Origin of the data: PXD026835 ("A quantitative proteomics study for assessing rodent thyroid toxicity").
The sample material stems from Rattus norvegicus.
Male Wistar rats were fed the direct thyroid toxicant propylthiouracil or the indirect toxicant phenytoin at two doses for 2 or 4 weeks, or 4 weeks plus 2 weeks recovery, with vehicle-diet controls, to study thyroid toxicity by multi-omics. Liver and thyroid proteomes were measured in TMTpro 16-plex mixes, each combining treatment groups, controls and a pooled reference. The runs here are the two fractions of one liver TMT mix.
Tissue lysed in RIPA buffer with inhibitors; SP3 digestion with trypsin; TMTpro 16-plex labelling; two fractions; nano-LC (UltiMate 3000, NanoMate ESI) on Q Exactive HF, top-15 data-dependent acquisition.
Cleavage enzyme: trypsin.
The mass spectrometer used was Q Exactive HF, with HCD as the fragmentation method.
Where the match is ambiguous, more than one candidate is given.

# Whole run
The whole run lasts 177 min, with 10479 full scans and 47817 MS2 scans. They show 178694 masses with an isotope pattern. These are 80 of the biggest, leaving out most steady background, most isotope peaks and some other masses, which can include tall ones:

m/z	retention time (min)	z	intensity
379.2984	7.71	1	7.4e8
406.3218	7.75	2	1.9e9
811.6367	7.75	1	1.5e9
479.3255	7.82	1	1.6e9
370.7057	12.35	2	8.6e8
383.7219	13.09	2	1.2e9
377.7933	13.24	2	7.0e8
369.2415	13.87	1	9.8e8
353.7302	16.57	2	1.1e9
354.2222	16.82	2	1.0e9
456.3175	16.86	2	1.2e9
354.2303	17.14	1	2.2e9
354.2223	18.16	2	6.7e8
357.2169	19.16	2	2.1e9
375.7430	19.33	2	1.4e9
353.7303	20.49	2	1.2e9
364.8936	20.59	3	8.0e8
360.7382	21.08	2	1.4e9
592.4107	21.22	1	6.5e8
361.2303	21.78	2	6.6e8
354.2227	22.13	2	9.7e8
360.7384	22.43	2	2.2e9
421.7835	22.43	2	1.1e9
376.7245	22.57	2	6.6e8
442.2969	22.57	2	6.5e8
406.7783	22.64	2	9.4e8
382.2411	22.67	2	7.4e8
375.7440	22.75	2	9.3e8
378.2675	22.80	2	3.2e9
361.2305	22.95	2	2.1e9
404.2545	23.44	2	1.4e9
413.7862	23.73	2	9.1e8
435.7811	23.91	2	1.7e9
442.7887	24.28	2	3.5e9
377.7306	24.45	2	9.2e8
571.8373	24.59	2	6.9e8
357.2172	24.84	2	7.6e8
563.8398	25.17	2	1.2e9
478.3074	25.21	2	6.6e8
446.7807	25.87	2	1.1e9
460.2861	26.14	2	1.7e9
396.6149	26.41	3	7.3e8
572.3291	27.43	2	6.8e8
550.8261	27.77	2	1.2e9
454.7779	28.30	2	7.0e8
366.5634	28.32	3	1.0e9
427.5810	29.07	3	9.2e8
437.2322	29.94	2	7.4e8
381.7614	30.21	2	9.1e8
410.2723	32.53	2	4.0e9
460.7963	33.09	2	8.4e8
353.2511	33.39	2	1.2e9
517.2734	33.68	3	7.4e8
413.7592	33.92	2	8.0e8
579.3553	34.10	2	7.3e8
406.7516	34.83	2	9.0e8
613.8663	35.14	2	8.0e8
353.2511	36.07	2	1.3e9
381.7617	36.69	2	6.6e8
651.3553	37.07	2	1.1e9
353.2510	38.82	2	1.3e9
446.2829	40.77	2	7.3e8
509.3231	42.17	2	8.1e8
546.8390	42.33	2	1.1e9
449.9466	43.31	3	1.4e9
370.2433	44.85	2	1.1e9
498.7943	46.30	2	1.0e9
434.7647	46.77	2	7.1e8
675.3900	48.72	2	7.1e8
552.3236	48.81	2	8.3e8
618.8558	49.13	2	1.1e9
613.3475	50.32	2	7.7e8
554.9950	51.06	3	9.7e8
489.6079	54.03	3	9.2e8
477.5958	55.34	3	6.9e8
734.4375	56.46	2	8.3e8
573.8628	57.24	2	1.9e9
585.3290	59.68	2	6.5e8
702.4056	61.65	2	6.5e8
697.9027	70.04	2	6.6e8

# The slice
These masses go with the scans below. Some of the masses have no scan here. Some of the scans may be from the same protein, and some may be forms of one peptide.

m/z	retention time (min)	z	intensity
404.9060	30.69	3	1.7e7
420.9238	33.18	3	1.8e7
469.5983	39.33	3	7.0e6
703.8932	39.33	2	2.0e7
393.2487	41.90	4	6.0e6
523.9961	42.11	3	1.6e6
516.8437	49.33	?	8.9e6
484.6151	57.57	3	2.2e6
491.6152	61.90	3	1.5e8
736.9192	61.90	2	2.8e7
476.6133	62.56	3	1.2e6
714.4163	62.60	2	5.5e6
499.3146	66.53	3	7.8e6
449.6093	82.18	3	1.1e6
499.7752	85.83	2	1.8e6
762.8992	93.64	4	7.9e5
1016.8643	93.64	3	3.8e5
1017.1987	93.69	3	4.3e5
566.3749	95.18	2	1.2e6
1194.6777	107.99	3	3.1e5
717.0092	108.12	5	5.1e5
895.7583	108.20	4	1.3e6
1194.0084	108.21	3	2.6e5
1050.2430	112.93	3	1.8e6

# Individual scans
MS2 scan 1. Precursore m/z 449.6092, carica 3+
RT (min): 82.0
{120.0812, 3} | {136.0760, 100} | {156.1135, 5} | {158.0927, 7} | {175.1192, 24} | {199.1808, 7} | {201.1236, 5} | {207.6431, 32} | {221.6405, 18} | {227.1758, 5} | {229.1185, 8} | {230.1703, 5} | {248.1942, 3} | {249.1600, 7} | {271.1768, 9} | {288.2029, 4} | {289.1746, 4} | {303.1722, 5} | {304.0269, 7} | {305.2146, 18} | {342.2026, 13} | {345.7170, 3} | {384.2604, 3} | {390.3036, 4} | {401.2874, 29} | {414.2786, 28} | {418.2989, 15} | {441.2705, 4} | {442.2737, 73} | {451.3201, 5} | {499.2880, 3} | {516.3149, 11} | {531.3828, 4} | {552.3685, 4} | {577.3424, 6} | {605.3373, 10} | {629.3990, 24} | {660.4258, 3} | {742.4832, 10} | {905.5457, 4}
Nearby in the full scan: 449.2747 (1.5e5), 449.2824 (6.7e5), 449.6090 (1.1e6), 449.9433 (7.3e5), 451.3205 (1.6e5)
Plausible peptides:
#1 [+304.2071]-HYILDLLR	99%
From: Clustered mitochondria protein homolog (Cluh, A0A0U1RRV5)
Annotation: 136.0760 -> immonium Y | 158.0927 -> y1-NH3 | 175.1192 -> y1 | 199.1808 -> int(IL-CO) | 201.1236 -> int(LD-CO) | 221.6405 -> b1++ | 227.1758 -> int(IL) | 229.1185 -> int(LD) | 271.1768 -> y2-NH3 | 288.2029 -> y2 | 303.1722 -> b2++ | 305.2146 -> tag ion | 342.2026 -> int(ILD) | 384.2604 -> y3-NH3 | 401.2874 -> y3 | 414.2786 -> a1 | 442.2737 -> b1 | 499.2880 -> y4-NH3 | 516.3149 -> y4 | 577.3424 -> a2 | 605.3373 -> b2 | 629.3990 -> y5 | 742.4832 -> y6 | 905.5457 -> y7

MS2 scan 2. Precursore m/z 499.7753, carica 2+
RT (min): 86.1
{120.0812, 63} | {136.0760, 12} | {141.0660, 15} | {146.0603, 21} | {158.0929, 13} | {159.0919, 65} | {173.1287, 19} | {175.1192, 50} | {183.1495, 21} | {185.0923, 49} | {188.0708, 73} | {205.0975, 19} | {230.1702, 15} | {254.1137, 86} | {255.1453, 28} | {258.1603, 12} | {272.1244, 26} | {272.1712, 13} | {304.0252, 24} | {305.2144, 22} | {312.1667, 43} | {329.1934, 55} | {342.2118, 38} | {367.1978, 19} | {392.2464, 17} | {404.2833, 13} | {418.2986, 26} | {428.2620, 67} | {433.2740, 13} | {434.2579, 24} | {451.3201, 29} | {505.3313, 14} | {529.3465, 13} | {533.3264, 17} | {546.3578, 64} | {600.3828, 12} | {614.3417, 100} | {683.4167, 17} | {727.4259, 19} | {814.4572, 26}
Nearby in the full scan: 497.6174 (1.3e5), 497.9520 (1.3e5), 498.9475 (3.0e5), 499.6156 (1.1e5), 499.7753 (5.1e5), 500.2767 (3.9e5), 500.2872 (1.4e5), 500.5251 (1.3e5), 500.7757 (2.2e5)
Plausible peptides:
#1 [+42.0106]-AASLWVGPR	99%
From: Annexin A3 (Anxa3, P14669)
Annotation: 158.0929 -> y1-NH3 | 159.0919 -> immonium W | 175.1192 -> y1 | 185.0923 -> b2 | 254.1137 -> b3-H2O | 255.1453 -> y2-NH3 | 272.1244 -> b3 | 272.1712 -> y2 | 312.1667 -> y3-NH3 | 329.1934 -> y3 | 367.1978 -> b4-H2O | 428.2620 -> y4 | 614.3417 -> y5 | 727.4259 -> y6 | 814.4572 -> y7

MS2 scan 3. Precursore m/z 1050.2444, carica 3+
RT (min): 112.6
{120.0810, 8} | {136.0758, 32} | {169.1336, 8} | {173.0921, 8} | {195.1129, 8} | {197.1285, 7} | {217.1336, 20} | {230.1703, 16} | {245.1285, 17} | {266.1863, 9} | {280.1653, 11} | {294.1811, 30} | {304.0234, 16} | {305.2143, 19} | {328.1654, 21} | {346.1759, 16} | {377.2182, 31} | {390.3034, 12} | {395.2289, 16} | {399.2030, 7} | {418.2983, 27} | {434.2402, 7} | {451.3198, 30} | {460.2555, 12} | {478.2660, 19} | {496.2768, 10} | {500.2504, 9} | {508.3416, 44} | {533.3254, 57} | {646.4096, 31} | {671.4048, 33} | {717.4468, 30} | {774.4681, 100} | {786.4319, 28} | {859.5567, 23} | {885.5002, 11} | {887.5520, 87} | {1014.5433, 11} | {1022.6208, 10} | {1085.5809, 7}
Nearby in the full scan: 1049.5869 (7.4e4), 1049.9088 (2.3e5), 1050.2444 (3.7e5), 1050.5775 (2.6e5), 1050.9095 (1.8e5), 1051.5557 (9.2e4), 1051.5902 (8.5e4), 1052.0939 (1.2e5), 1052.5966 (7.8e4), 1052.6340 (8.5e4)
Plausible peptides:
#1 [+304.2071]-IDIAGIYPPVTTPFTATAEVDYGK[+304.2071] picked at isotope +1	99%
From: 4-hydroxy-2-oxoglutarate aldolase, mitochondrial (Hoga1, A6JHA2)
Annotation: 120.0810 -> immonium F | 136.0758 -> immonium Y | 169.1336 -> int(PV-CO) | 173.0921 -> int(TA) | 195.1129 -> int(PP) | 197.1285 -> int(PV) | 217.1336 -> int(PF-CO) | 245.1285 -> int(PF) | 294.1811 -> int(PPV) | 305.2143 -> tag ion | 328.1654 -> int(TPF-H2O) | 346.1759 -> int(TPF) | 390.3034 -> a1 | 395.2289 -> int(PPVT) | 418.2983 -> b1 | 451.3198 -> y1 | 496.2768 -> int(PPVTT) | 508.3416 -> y2 | 533.3254 -> b2 | 646.4096 -> b3 | 671.4048 -> y3 | 717.4468 -> b4 | 774.4681 -> b5 | 786.4319 -> y4 | 859.5567 -> a6 | 885.5002 -> y5 | 887.5520 -> b6 | 1014.5433 -> y6 | 1085.5809 -> y7

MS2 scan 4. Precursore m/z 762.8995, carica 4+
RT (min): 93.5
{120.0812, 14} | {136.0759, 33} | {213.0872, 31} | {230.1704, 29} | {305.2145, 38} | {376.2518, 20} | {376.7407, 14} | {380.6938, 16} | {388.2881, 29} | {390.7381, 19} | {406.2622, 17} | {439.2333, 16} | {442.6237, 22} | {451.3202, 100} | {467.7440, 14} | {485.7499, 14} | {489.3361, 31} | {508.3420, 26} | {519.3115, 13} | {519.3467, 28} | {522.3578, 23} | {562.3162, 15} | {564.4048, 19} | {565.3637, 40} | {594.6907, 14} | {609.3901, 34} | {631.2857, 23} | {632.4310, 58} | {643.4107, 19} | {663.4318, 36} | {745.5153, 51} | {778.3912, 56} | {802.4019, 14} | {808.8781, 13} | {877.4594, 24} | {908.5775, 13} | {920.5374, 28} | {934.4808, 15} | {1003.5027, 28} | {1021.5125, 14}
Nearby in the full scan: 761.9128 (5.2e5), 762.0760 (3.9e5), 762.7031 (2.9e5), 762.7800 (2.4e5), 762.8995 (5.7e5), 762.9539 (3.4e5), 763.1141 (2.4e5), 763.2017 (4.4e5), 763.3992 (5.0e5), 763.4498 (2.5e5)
Plausible peptides:
#1 [+304.2071]-DGTSHPAMC[+57.0215]LQNIDGLNLENLK[+304.2071]	90%
From: Pyrethroid hydrolase Ces2e (Ces2e, G3V7J5)
Annotation: 305.2145 -> tag ion | 451.3202 -> y1 | 485.7499 -> b7++ | 564.4048 -> y2 | 631.2857 -> b9++ | 802.4019 -> b5 | 808.8781 -> b12++

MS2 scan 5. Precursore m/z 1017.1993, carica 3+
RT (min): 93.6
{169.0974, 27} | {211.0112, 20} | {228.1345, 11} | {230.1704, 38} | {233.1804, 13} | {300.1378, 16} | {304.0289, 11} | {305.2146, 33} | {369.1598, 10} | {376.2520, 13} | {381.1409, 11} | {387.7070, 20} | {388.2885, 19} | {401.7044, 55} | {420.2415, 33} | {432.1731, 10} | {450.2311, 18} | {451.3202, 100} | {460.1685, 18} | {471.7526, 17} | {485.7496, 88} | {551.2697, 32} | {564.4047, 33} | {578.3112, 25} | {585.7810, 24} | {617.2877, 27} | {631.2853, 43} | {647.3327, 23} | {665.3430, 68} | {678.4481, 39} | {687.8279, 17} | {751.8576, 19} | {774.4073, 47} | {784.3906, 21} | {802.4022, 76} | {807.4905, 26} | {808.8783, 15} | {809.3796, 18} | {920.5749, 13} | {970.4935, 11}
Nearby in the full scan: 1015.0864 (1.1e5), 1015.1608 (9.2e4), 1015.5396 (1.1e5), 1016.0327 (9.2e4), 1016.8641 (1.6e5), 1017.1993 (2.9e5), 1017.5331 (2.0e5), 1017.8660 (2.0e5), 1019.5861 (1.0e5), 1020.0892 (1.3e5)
Plausible peptides:
#1 [+304.2071]-DGTSHPAMC[+57.0215]LQNIDGLNLENLK[+304.2071] picked at isotope +1	98%
From: Pyrethroid hydrolase Ces2e (Ces2e, G3V7J5)
Annotation: 169.0974 -> int(PA) | 228.1345 -> int(NI) | 300.1378 -> int(PAM) | 305.2146 -> tag ion | 401.7044 -> b5++ | 420.2415 -> b1 | 450.2311 -> b6++ | 451.3202 -> y1 | 460.1685 -> int(PAMC[+57.0215]) | 485.7496 -> b7++ | 551.2697 -> b8++ | 564.4047 -> y2 | 578.3112 -> b3 | 631.2853 -> b9++ | 647.3327 -> b4-H2O | 665.3430 -> b4 | 678.4481 -> y3 | 687.8279 -> b10++ | 751.8576 -> b11++ | 774.4073 -> a5 | 784.3906 -> b5-H2O | 802.4022 -> b5 | 807.4905 -> y4 | 808.8783 -> b12++ | 809.3796 -> b12++ iso1 | 920.5749 -> y5 | 970.4935 -> b7

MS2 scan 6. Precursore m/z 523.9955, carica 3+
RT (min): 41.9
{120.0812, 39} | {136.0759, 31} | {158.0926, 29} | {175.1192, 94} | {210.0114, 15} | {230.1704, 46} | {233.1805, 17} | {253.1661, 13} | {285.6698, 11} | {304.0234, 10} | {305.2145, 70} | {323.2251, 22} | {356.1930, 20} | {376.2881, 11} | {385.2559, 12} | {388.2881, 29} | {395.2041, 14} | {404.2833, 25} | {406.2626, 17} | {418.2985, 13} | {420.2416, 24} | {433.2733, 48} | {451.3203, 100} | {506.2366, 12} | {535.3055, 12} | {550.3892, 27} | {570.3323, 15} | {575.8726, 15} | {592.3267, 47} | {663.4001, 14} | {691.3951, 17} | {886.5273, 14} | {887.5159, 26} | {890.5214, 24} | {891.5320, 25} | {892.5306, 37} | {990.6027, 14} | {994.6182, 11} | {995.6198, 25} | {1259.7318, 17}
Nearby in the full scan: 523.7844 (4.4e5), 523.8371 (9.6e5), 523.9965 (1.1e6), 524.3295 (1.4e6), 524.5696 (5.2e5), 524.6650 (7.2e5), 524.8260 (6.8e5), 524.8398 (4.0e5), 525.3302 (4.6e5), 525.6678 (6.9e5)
Plausible peptides:
#1 [+304.2071]-DIRPPHVK[+304.2071]	90%
From: Pyrethroid hydrolase Ces2e (Ces2e, G3V7J5)
Annotation: 305.2145 -> tag ion | 420.2416 -> b1 | 451.3203 -> y1 | 550.3892 -> y2 | 575.8726 -> y7++

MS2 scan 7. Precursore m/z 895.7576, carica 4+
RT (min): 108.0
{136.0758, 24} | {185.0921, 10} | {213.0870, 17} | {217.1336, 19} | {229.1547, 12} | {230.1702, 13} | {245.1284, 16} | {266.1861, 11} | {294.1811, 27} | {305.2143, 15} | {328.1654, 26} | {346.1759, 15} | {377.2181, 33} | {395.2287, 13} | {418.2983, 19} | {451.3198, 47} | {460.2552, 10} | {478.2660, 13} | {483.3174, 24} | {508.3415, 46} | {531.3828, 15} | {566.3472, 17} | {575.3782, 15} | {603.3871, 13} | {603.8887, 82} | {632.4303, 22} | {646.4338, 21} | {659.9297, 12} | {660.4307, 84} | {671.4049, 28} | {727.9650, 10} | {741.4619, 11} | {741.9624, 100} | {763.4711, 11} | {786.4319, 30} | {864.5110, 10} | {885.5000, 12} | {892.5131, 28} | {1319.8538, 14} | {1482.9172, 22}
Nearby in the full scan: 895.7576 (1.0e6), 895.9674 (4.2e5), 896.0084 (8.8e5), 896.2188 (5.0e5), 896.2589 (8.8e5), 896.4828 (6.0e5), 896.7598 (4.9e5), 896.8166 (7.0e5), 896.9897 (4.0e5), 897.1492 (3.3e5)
Plausible peptides:
#1 [+304.2071]-K[+304.2071]IDIAGIYPPVTTPFTATAEVDYGK[+304.2071]	90%
From: 4-hydroxy-2-oxoglutarate aldolase, mitochondrial (Hoga1, A6JHA2)
Annotation: 136.0758 -> immonium Y | 217.1336 -> int(PF-CO) | 245.1284 -> int(PF) | 294.1811 -> int(PPV) | 305.2143 -> tag ion | 328.1654 -> int(TPF-H2O) | 346.1759 -> int(TPF) | 395.2287 -> int(PPVT) | 451.3198 -> y1 | 483.3174 -> b3++ | 508.3415 -> y2 | 575.3782 -> b5++ | 603.8887 -> b6++ | 660.4307 -> b7++ | 671.4049 -> y3 | 741.9624 -> b8++ | 786.4319 -> y4 | 885.5000 -> y5 | 1319.8538 -> b7 | 1482.9172 -> b8

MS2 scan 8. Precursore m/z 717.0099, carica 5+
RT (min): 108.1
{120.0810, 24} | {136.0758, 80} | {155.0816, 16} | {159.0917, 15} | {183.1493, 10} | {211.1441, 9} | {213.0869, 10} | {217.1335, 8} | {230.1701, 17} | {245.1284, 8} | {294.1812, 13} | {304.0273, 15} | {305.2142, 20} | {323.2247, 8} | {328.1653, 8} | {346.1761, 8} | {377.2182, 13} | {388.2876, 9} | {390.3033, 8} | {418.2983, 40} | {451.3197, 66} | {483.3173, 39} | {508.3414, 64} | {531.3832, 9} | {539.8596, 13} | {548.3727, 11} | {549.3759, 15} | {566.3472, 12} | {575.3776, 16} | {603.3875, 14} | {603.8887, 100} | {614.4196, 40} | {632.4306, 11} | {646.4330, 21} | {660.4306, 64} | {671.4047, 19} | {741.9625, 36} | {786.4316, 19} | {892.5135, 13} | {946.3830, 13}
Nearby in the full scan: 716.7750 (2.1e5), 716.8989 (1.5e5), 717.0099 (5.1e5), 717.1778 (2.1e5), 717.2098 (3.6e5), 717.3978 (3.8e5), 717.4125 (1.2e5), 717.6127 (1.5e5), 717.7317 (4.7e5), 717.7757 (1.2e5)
Plausible peptides:
#1 [+304.2071]-K[+304.2071]IDIAGIYPPVTTPFTATAEVDYGK[+304.2071] picked at isotope +1	90%
From: 4-hydroxy-2-oxoglutarate aldolase, mitochondrial (Hoga1, A6JHA2)
Annotation: 120.0810 -> immonium F | 136.0758 -> immonium Y | 217.1335 -> int(PF-CO) | 245.1284 -> int(PF) | 294.1812 -> int(PPV) | 305.2142 -> tag ion | 328.1653 -> int(TPF-H2O) | 346.1761 -> int(TPF) | 451.3197 -> y1 | 483.3173 -> b3++ | 508.3414 -> y2 | 539.8596 -> b4++ | 575.3776 -> b5++ | 603.8887 -> b6++ | 660.4306 -> b7++ | 671.4047 -> y3 | 741.9625 -> b8++ | 786.4316 -> y4

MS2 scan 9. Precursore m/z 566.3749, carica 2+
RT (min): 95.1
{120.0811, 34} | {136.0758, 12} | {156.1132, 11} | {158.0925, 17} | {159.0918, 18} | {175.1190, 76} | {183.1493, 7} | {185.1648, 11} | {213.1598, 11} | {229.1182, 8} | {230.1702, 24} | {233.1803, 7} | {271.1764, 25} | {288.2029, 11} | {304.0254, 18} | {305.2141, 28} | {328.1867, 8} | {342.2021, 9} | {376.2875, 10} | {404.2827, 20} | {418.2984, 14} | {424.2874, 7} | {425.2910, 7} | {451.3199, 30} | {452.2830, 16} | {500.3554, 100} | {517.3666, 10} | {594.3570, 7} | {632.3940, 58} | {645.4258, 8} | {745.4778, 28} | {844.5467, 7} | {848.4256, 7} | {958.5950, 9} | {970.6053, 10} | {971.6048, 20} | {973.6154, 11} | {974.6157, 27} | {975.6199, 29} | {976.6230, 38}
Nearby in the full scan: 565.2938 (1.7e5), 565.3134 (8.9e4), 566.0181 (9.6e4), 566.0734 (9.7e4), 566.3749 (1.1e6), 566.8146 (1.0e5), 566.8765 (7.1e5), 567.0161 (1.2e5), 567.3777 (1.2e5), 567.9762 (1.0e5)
Plausible peptides:
#1 [+304.2071]-VLDLVLR	95%
From: Clustered mitochondria protein homolog (Cluh, A0A0U1RRV5)
Annotation: 158.0925 -> y1-NH3 | 175.1190 -> y1 | 185.1648 -> int(LV-CO) | 213.1598 -> int(LV) | 229.1182 -> int(LD) | 271.1764 -> y2-NH3 | 288.2029 -> y2 | 305.2141 -> tag ion | 328.1867 -> int(DLV) | 342.2021 -> int(LDL) | 376.2875 -> a1 | 404.2827 -> b1 | 500.3554 -> y4 | 517.3666 -> b2 | 632.3940 -> b3 | 745.4778 -> b4 | 844.5467 -> b5

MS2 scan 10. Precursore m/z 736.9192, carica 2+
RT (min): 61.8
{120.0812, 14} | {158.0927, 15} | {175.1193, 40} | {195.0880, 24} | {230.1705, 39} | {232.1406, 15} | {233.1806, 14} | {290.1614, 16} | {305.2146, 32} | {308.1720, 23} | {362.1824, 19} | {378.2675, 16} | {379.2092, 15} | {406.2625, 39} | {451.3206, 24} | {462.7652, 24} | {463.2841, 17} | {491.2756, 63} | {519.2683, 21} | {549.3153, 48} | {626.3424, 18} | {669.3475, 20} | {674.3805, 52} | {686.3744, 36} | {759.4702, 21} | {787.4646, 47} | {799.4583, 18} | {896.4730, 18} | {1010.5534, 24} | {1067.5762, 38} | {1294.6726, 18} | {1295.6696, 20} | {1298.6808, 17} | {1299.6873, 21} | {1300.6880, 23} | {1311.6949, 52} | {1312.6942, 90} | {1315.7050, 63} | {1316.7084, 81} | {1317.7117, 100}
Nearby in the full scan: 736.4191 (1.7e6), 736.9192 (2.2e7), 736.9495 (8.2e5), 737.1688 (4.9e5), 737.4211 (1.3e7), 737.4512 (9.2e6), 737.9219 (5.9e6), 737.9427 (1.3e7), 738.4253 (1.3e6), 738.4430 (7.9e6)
Plausible peptides:
#1 [+304.2071]-TGPNLHGLFGR	99%
From: Cytochrome c, somatic (Cycs, P62898)
Annotation: 120.0812 -> immonium F | 158.0927 -> y1-NH3 | 175.1193 -> y1 | 195.0880 -> int(HG) | 232.1406 -> y2 | 305.2146 -> tag ion | 308.1720 -> int(LHG) | 362.1824 -> y3-NH3 | 378.2675 -> a1 | 379.2092 -> y3 | 406.2625 -> b1 | 462.7652 -> b6++ | 463.2841 -> b2 | 491.2756 -> b7++ | 519.2683 -> int(PNLHG) | 549.3153 -> y5 | 669.3475 -> y6-NH3 | 674.3805 -> b4 | 686.3744 -> y6 | 759.4702 -> a5 | 787.4646 -> b5 | 799.4583 -> y7 | 896.4730 -> y8-NH3 | 1010.5534 -> y9 | 1067.5762 -> y10

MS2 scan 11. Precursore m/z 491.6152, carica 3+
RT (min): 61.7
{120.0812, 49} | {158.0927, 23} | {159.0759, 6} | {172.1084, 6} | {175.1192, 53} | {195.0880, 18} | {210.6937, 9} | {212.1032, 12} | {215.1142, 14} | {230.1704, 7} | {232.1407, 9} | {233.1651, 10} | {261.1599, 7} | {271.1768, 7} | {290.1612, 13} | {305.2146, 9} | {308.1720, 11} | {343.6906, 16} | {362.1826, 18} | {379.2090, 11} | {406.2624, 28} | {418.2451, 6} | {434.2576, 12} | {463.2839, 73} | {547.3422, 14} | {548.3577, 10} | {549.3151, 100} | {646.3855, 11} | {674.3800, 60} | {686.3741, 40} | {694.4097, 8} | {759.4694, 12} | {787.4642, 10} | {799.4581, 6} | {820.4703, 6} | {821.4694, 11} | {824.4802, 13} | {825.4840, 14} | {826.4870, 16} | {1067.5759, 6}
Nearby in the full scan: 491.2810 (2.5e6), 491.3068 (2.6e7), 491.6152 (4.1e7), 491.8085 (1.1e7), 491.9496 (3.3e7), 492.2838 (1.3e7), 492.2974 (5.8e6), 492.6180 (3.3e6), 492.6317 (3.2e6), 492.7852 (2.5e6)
The same neutral mass as scan 10, at another charge and at about the same time. The peaks in common include that scan's b5, y1, y2, y3, y5, y6, y7 and y10.
Plausible peptides:
#1 [+304.2071]-TGPNLHGLFGR	99%
From: Cytochrome c, somatic (Cycs, P62898)
Annotation: 120.0812 -> immonium F | 158.0927 -> y1-NH3 | 175.1192 -> y1 | 195.0880 -> int(HG) | 212.1032 -> int(PN) | 215.1142 -> y2-NH3 | 232.1407 -> y2 | 233.1651 -> int(LF-CO) | 261.1599 -> int(LF) | 305.2146 -> tag ion | 308.1720 -> int(LHG) | 343.6906 -> y6++ | 362.1826 -> y3-NH3 | 379.2090 -> y3 | 406.2624 -> b1 | 463.2839 -> b2 | 549.3151 -> y5 | 646.3855 -> a4 | 674.3800 -> b4 | 686.3741 -> y6 | 759.4694 -> a5 | 787.4642 -> b5 | 799.4581 -> y7 | 1067.5759 -> y10

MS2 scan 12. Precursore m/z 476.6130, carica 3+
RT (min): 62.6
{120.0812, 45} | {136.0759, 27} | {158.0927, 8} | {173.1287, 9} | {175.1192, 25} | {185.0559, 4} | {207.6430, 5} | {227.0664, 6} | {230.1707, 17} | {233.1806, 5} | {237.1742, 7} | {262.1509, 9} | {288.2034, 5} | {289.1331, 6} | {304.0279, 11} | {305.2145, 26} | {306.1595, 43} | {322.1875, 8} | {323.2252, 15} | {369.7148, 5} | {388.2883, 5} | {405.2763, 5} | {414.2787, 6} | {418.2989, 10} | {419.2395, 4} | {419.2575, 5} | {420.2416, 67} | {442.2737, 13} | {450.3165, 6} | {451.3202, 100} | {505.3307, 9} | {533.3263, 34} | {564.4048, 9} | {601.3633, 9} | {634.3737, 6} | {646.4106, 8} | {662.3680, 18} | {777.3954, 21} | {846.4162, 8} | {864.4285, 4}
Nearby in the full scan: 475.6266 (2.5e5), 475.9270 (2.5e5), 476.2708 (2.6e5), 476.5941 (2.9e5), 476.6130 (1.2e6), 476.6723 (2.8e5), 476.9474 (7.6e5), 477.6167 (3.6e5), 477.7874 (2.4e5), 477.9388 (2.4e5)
Plausible peptides:
#1 [+304.2071]-DIEDSIK[+304.2071]	99%
From: Annexin A3 (Anxa3, P14669)
Annotation: 305.2145 -> tag ion | 420.2416 -> b1 | 451.3202 -> y1 | 505.3307 -> a2 | 533.3263 -> b2 | 564.4048 -> y2 | 634.3737 -> a3 | 662.3680 -> b3 | 777.3954 -> b4 | 846.4162 -> b5-H2O | 864.4285 -> b5

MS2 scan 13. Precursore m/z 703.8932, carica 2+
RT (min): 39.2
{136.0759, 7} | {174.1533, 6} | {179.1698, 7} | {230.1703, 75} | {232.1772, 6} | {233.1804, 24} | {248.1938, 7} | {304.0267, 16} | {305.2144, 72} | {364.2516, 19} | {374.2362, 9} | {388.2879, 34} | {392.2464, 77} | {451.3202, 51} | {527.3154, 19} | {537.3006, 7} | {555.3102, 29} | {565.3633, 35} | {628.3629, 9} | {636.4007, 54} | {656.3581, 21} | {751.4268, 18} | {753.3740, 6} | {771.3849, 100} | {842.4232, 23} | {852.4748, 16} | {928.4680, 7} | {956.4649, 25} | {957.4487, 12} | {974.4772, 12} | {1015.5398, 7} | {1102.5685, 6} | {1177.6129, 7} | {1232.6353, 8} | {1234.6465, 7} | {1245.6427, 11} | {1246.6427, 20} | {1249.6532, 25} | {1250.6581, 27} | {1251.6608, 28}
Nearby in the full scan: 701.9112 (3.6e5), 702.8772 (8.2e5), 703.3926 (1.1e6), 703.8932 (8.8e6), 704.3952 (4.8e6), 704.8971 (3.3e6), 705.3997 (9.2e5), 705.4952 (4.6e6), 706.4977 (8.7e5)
Plausible peptides:
#1 [+304.2071]-SYTDANK[+304.2071]	99%
From: Cytochrome c, somatic (Cycs, P62898) (or a close relative)
Annotation: 136.0759 -> immonium Y | 305.2144 -> tag ion | 364.2516 -> a1 | 392.2464 -> b1 | 451.3202 -> y1 | 527.3154 -> a2 | 537.3006 -> b2-H2O | 555.3102 -> b2 | 565.3633 -> y2 | 628.3629 -> a3 | 636.4007 -> y3 | 656.3581 -> b3 | 751.4268 -> y4 | 753.3740 -> b4-H2O | 771.3849 -> b4 | 842.4232 -> b5 | 852.4748 -> y5 | 928.4680 -> a6 | 956.4649 -> b6 | 1015.5398 -> y6

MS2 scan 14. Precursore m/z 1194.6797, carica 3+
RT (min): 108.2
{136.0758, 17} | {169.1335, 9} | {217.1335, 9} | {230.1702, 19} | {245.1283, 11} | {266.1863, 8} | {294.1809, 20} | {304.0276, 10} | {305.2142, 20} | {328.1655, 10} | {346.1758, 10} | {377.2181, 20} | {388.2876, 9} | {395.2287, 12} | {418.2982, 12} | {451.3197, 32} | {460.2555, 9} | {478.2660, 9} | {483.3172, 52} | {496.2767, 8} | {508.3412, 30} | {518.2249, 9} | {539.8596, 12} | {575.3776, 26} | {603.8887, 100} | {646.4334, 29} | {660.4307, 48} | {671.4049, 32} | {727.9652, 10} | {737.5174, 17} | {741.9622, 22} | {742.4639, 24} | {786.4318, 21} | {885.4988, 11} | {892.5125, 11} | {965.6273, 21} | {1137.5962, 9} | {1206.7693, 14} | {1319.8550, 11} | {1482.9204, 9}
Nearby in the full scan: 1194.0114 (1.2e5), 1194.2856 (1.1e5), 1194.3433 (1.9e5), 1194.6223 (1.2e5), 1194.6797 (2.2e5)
Plausible peptides:
#1 [+304.2071]-K[+304.2071]IDIAGIYPPVTTPFTATAEVDYGK[+304.2071] picked at isotope +2	99%
From: 4-hydroxy-2-oxoglutarate aldolase, mitochondrial (Hoga1, A6JHA2)
Annotation: 136.0758 -> immonium Y | 217.1335 -> int(PF-CO) | 245.1283 -> int(PF) | 294.1809 -> int(PPV) | 305.2142 -> tag ion | 328.1655 -> int(TPF-H2O) | 346.1758 -> int(TPF) | 395.2287 -> int(PPVT) | 451.3197 -> y1 | 483.3172 -> b3++ | 496.2767 -> int(PPVTT) | 508.3412 -> y2 | 539.8596 -> b4++ | 575.3776 -> b5++ | 603.8887 -> b6++ | 660.4307 -> b7++ | 671.4049 -> y3 | 737.5174 -> b1 | 741.9622 -> b8++ | 742.4639 -> b8++ iso1 | 786.4318 -> y4 | 885.4988 -> y5 | 965.6273 -> b3 | 1206.7693 -> b6 | 1319.8550 -> b7 | 1482.9204 -> b8

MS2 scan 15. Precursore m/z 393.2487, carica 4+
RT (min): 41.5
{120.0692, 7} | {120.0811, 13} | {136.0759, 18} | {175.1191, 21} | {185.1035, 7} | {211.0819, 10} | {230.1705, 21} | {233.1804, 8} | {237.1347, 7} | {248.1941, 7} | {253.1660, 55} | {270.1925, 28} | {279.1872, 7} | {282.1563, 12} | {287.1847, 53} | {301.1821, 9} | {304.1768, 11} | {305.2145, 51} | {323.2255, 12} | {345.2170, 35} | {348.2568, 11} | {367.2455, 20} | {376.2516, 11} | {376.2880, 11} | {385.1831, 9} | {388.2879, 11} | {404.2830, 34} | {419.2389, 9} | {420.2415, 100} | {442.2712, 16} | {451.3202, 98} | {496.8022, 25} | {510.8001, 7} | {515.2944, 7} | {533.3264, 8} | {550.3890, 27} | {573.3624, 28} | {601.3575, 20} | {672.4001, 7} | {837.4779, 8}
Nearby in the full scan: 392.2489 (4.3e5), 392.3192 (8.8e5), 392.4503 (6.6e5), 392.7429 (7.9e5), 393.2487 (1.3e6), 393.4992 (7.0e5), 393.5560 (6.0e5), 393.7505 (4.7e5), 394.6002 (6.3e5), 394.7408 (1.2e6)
The same neutral mass as scan 6, at another charge and at about the same time. Shared peaks include scan 6's b1, y1 and y2.
Plausible peptides:
#1 [+304.2071]-DIRPPHVK[+304.2071]	99%
From: Pyrethroid hydrolase Ces2e (Ces2e, G3V7J5)
Annotation: 305.2145 -> tag ion | 345.2170 -> b3++ | 367.2455 -> int(IRP) | 420.2415 -> b1 | 442.2712 -> b5++ | 451.3202 -> y1 | 510.8001 -> b6++ | 533.3264 -> b2 | 550.3890 -> y2 | 672.4001 -> b3-NH3

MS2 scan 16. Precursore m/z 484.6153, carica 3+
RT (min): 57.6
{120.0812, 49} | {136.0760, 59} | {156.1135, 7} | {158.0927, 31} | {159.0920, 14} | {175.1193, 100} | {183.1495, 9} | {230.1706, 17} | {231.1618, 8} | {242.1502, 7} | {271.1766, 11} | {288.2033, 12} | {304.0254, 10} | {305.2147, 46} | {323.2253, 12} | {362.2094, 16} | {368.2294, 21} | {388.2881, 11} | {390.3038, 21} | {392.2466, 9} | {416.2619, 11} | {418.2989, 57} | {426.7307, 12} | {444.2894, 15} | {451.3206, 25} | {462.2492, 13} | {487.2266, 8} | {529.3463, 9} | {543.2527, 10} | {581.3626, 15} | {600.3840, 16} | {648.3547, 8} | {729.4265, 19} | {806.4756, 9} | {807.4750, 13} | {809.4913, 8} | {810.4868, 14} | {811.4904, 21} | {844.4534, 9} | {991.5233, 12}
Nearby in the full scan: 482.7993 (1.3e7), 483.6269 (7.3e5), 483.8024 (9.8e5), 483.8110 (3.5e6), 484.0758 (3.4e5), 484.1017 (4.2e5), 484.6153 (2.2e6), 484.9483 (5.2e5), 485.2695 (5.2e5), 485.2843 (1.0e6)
Plausible peptides:
#1 [+304.2071]-RFDEAIQLR	99%
From: ATP-dependent 6-phosphofructokinase, liver type (Pfkl, P30835)
Annotation: 120.0812 -> immonium F | 158.0927 -> y1-NH3 | 175.1193 -> y1 | 231.1618 -> b1++ | 242.1502 -> int(IQ) | 271.1766 -> y2-NH3 | 288.2033 -> y2 | 305.2147 -> tag ion | 362.2094 -> b3++ | 416.2619 -> y3 | 426.7307 -> b4++ | 462.2492 -> b5++ | 529.3463 -> y4 | 600.3840 -> y5 | 729.4265 -> y6 | 844.4534 -> y7 | 991.5233 -> y8

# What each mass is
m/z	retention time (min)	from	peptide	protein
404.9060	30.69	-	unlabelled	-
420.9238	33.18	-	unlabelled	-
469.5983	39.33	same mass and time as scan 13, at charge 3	[+304.2071]-SYTDANK[+304.2071]	Cycs (or a close relative)
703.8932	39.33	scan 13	[+304.2071]-SYTDANK[+304.2071]	Cycs (or a close relative)
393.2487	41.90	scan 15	[+304.2071]-DIRPPHVK[+304.2071]	Ces2e
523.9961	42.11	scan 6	[+304.2071]-DIRPPHVK[+304.2071]	Ces2e
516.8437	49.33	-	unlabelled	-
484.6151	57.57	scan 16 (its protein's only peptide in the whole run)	[+304.2071]-RFDEAIQLR	Pfkl (rests on one peptide)
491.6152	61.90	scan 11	[+304.2071]-TGPNLHGLFGR	Cycs
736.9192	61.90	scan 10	[+304.2071]-TGPNLHGLFGR	Cycs
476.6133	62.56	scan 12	[+304.2071]-DIEDSIK[+304.2071]	Anxa3
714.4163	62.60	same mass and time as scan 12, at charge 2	[+304.2071]-DIEDSIK[+304.2071]	Anxa3
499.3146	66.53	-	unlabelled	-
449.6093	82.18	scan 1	[+304.2071]-HYILDLLR	Cluh
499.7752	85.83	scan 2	[+42.0106]-AASLWVGPR	Anxa3
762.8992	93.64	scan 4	[+304.2071]-DGTSHPAMC[+57.0215]LQNIDGLNLENLK[+304.2071]	Ces2e
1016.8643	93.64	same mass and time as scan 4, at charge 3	[+304.2071]-DGTSHPAMC[+57.0215]LQNIDGLNLENLK[+304.2071]	Ces2e
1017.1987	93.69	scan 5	[+304.2071]-DGTSHPAMC[+57.0215]LQNIDGLNLENLK[+304.2071] picked at isotope +1	Ces2e
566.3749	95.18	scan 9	[+304.2071]-VLDLVLR	Cluh
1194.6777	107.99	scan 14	[+304.2071]-K[+304.2071]IDIAGIYPPVTTPFTATAEVDYGK[+304.2071] picked at isotope +2	Hoga1
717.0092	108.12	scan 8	[+304.2071]-K[+304.2071]IDIAGIYPPVTTPFTATAEVDYGK[+304.2071] picked at isotope +1	Hoga1
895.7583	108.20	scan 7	[+304.2071]-K[+304.2071]IDIAGIYPPVTTPFTATAEVDYGK[+304.2071]	Hoga1
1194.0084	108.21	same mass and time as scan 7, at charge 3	[+304.2071]-K[+304.2071]IDIAGIYPPVTTPFTATAEVDYGK[+304.2071]	Hoga1
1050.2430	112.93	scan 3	[+304.2071]-IDIAGIYPPVTTPFTATAEVDYGK[+304.2071] picked at isotope +1	Hoga1

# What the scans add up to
- Scans 1 and 9: 2 peptides of Clustered mitochondria protein homolog (Cluh, A0A0U1RRV5). These scans cover residues 599-606 and 832-838 of its 1349 residues.
- Scans 2 and 12: 2 peptides of Annexin A3 (Anxa3, P14669). These scans cover residues 2-10 and 224-230 of its 324 residues.
- Scans 3, 7, 8 and 14: 2 peptides of 4-hydroxy-2-oxoglutarate aldolase, mitochondrial (Hoga1, A6JHA2). These scans cover residues 26-50 of its 321 residues.
- Scans 4, 5, 6 and 15: 2 peptides of Pyrethroid hydrolase Ces2e (Ces2e, G3V7J5). These scans cover residues 97-118 and 455-462 of its 567 residues.
- Scans 10, 11 and 13: 2 peptides of Cytochrome c, somatic (Cycs, P62898). These scans cover residues 29-39 and 48-54 of its 105 residues. 1 of the peptides could also come from a close relative.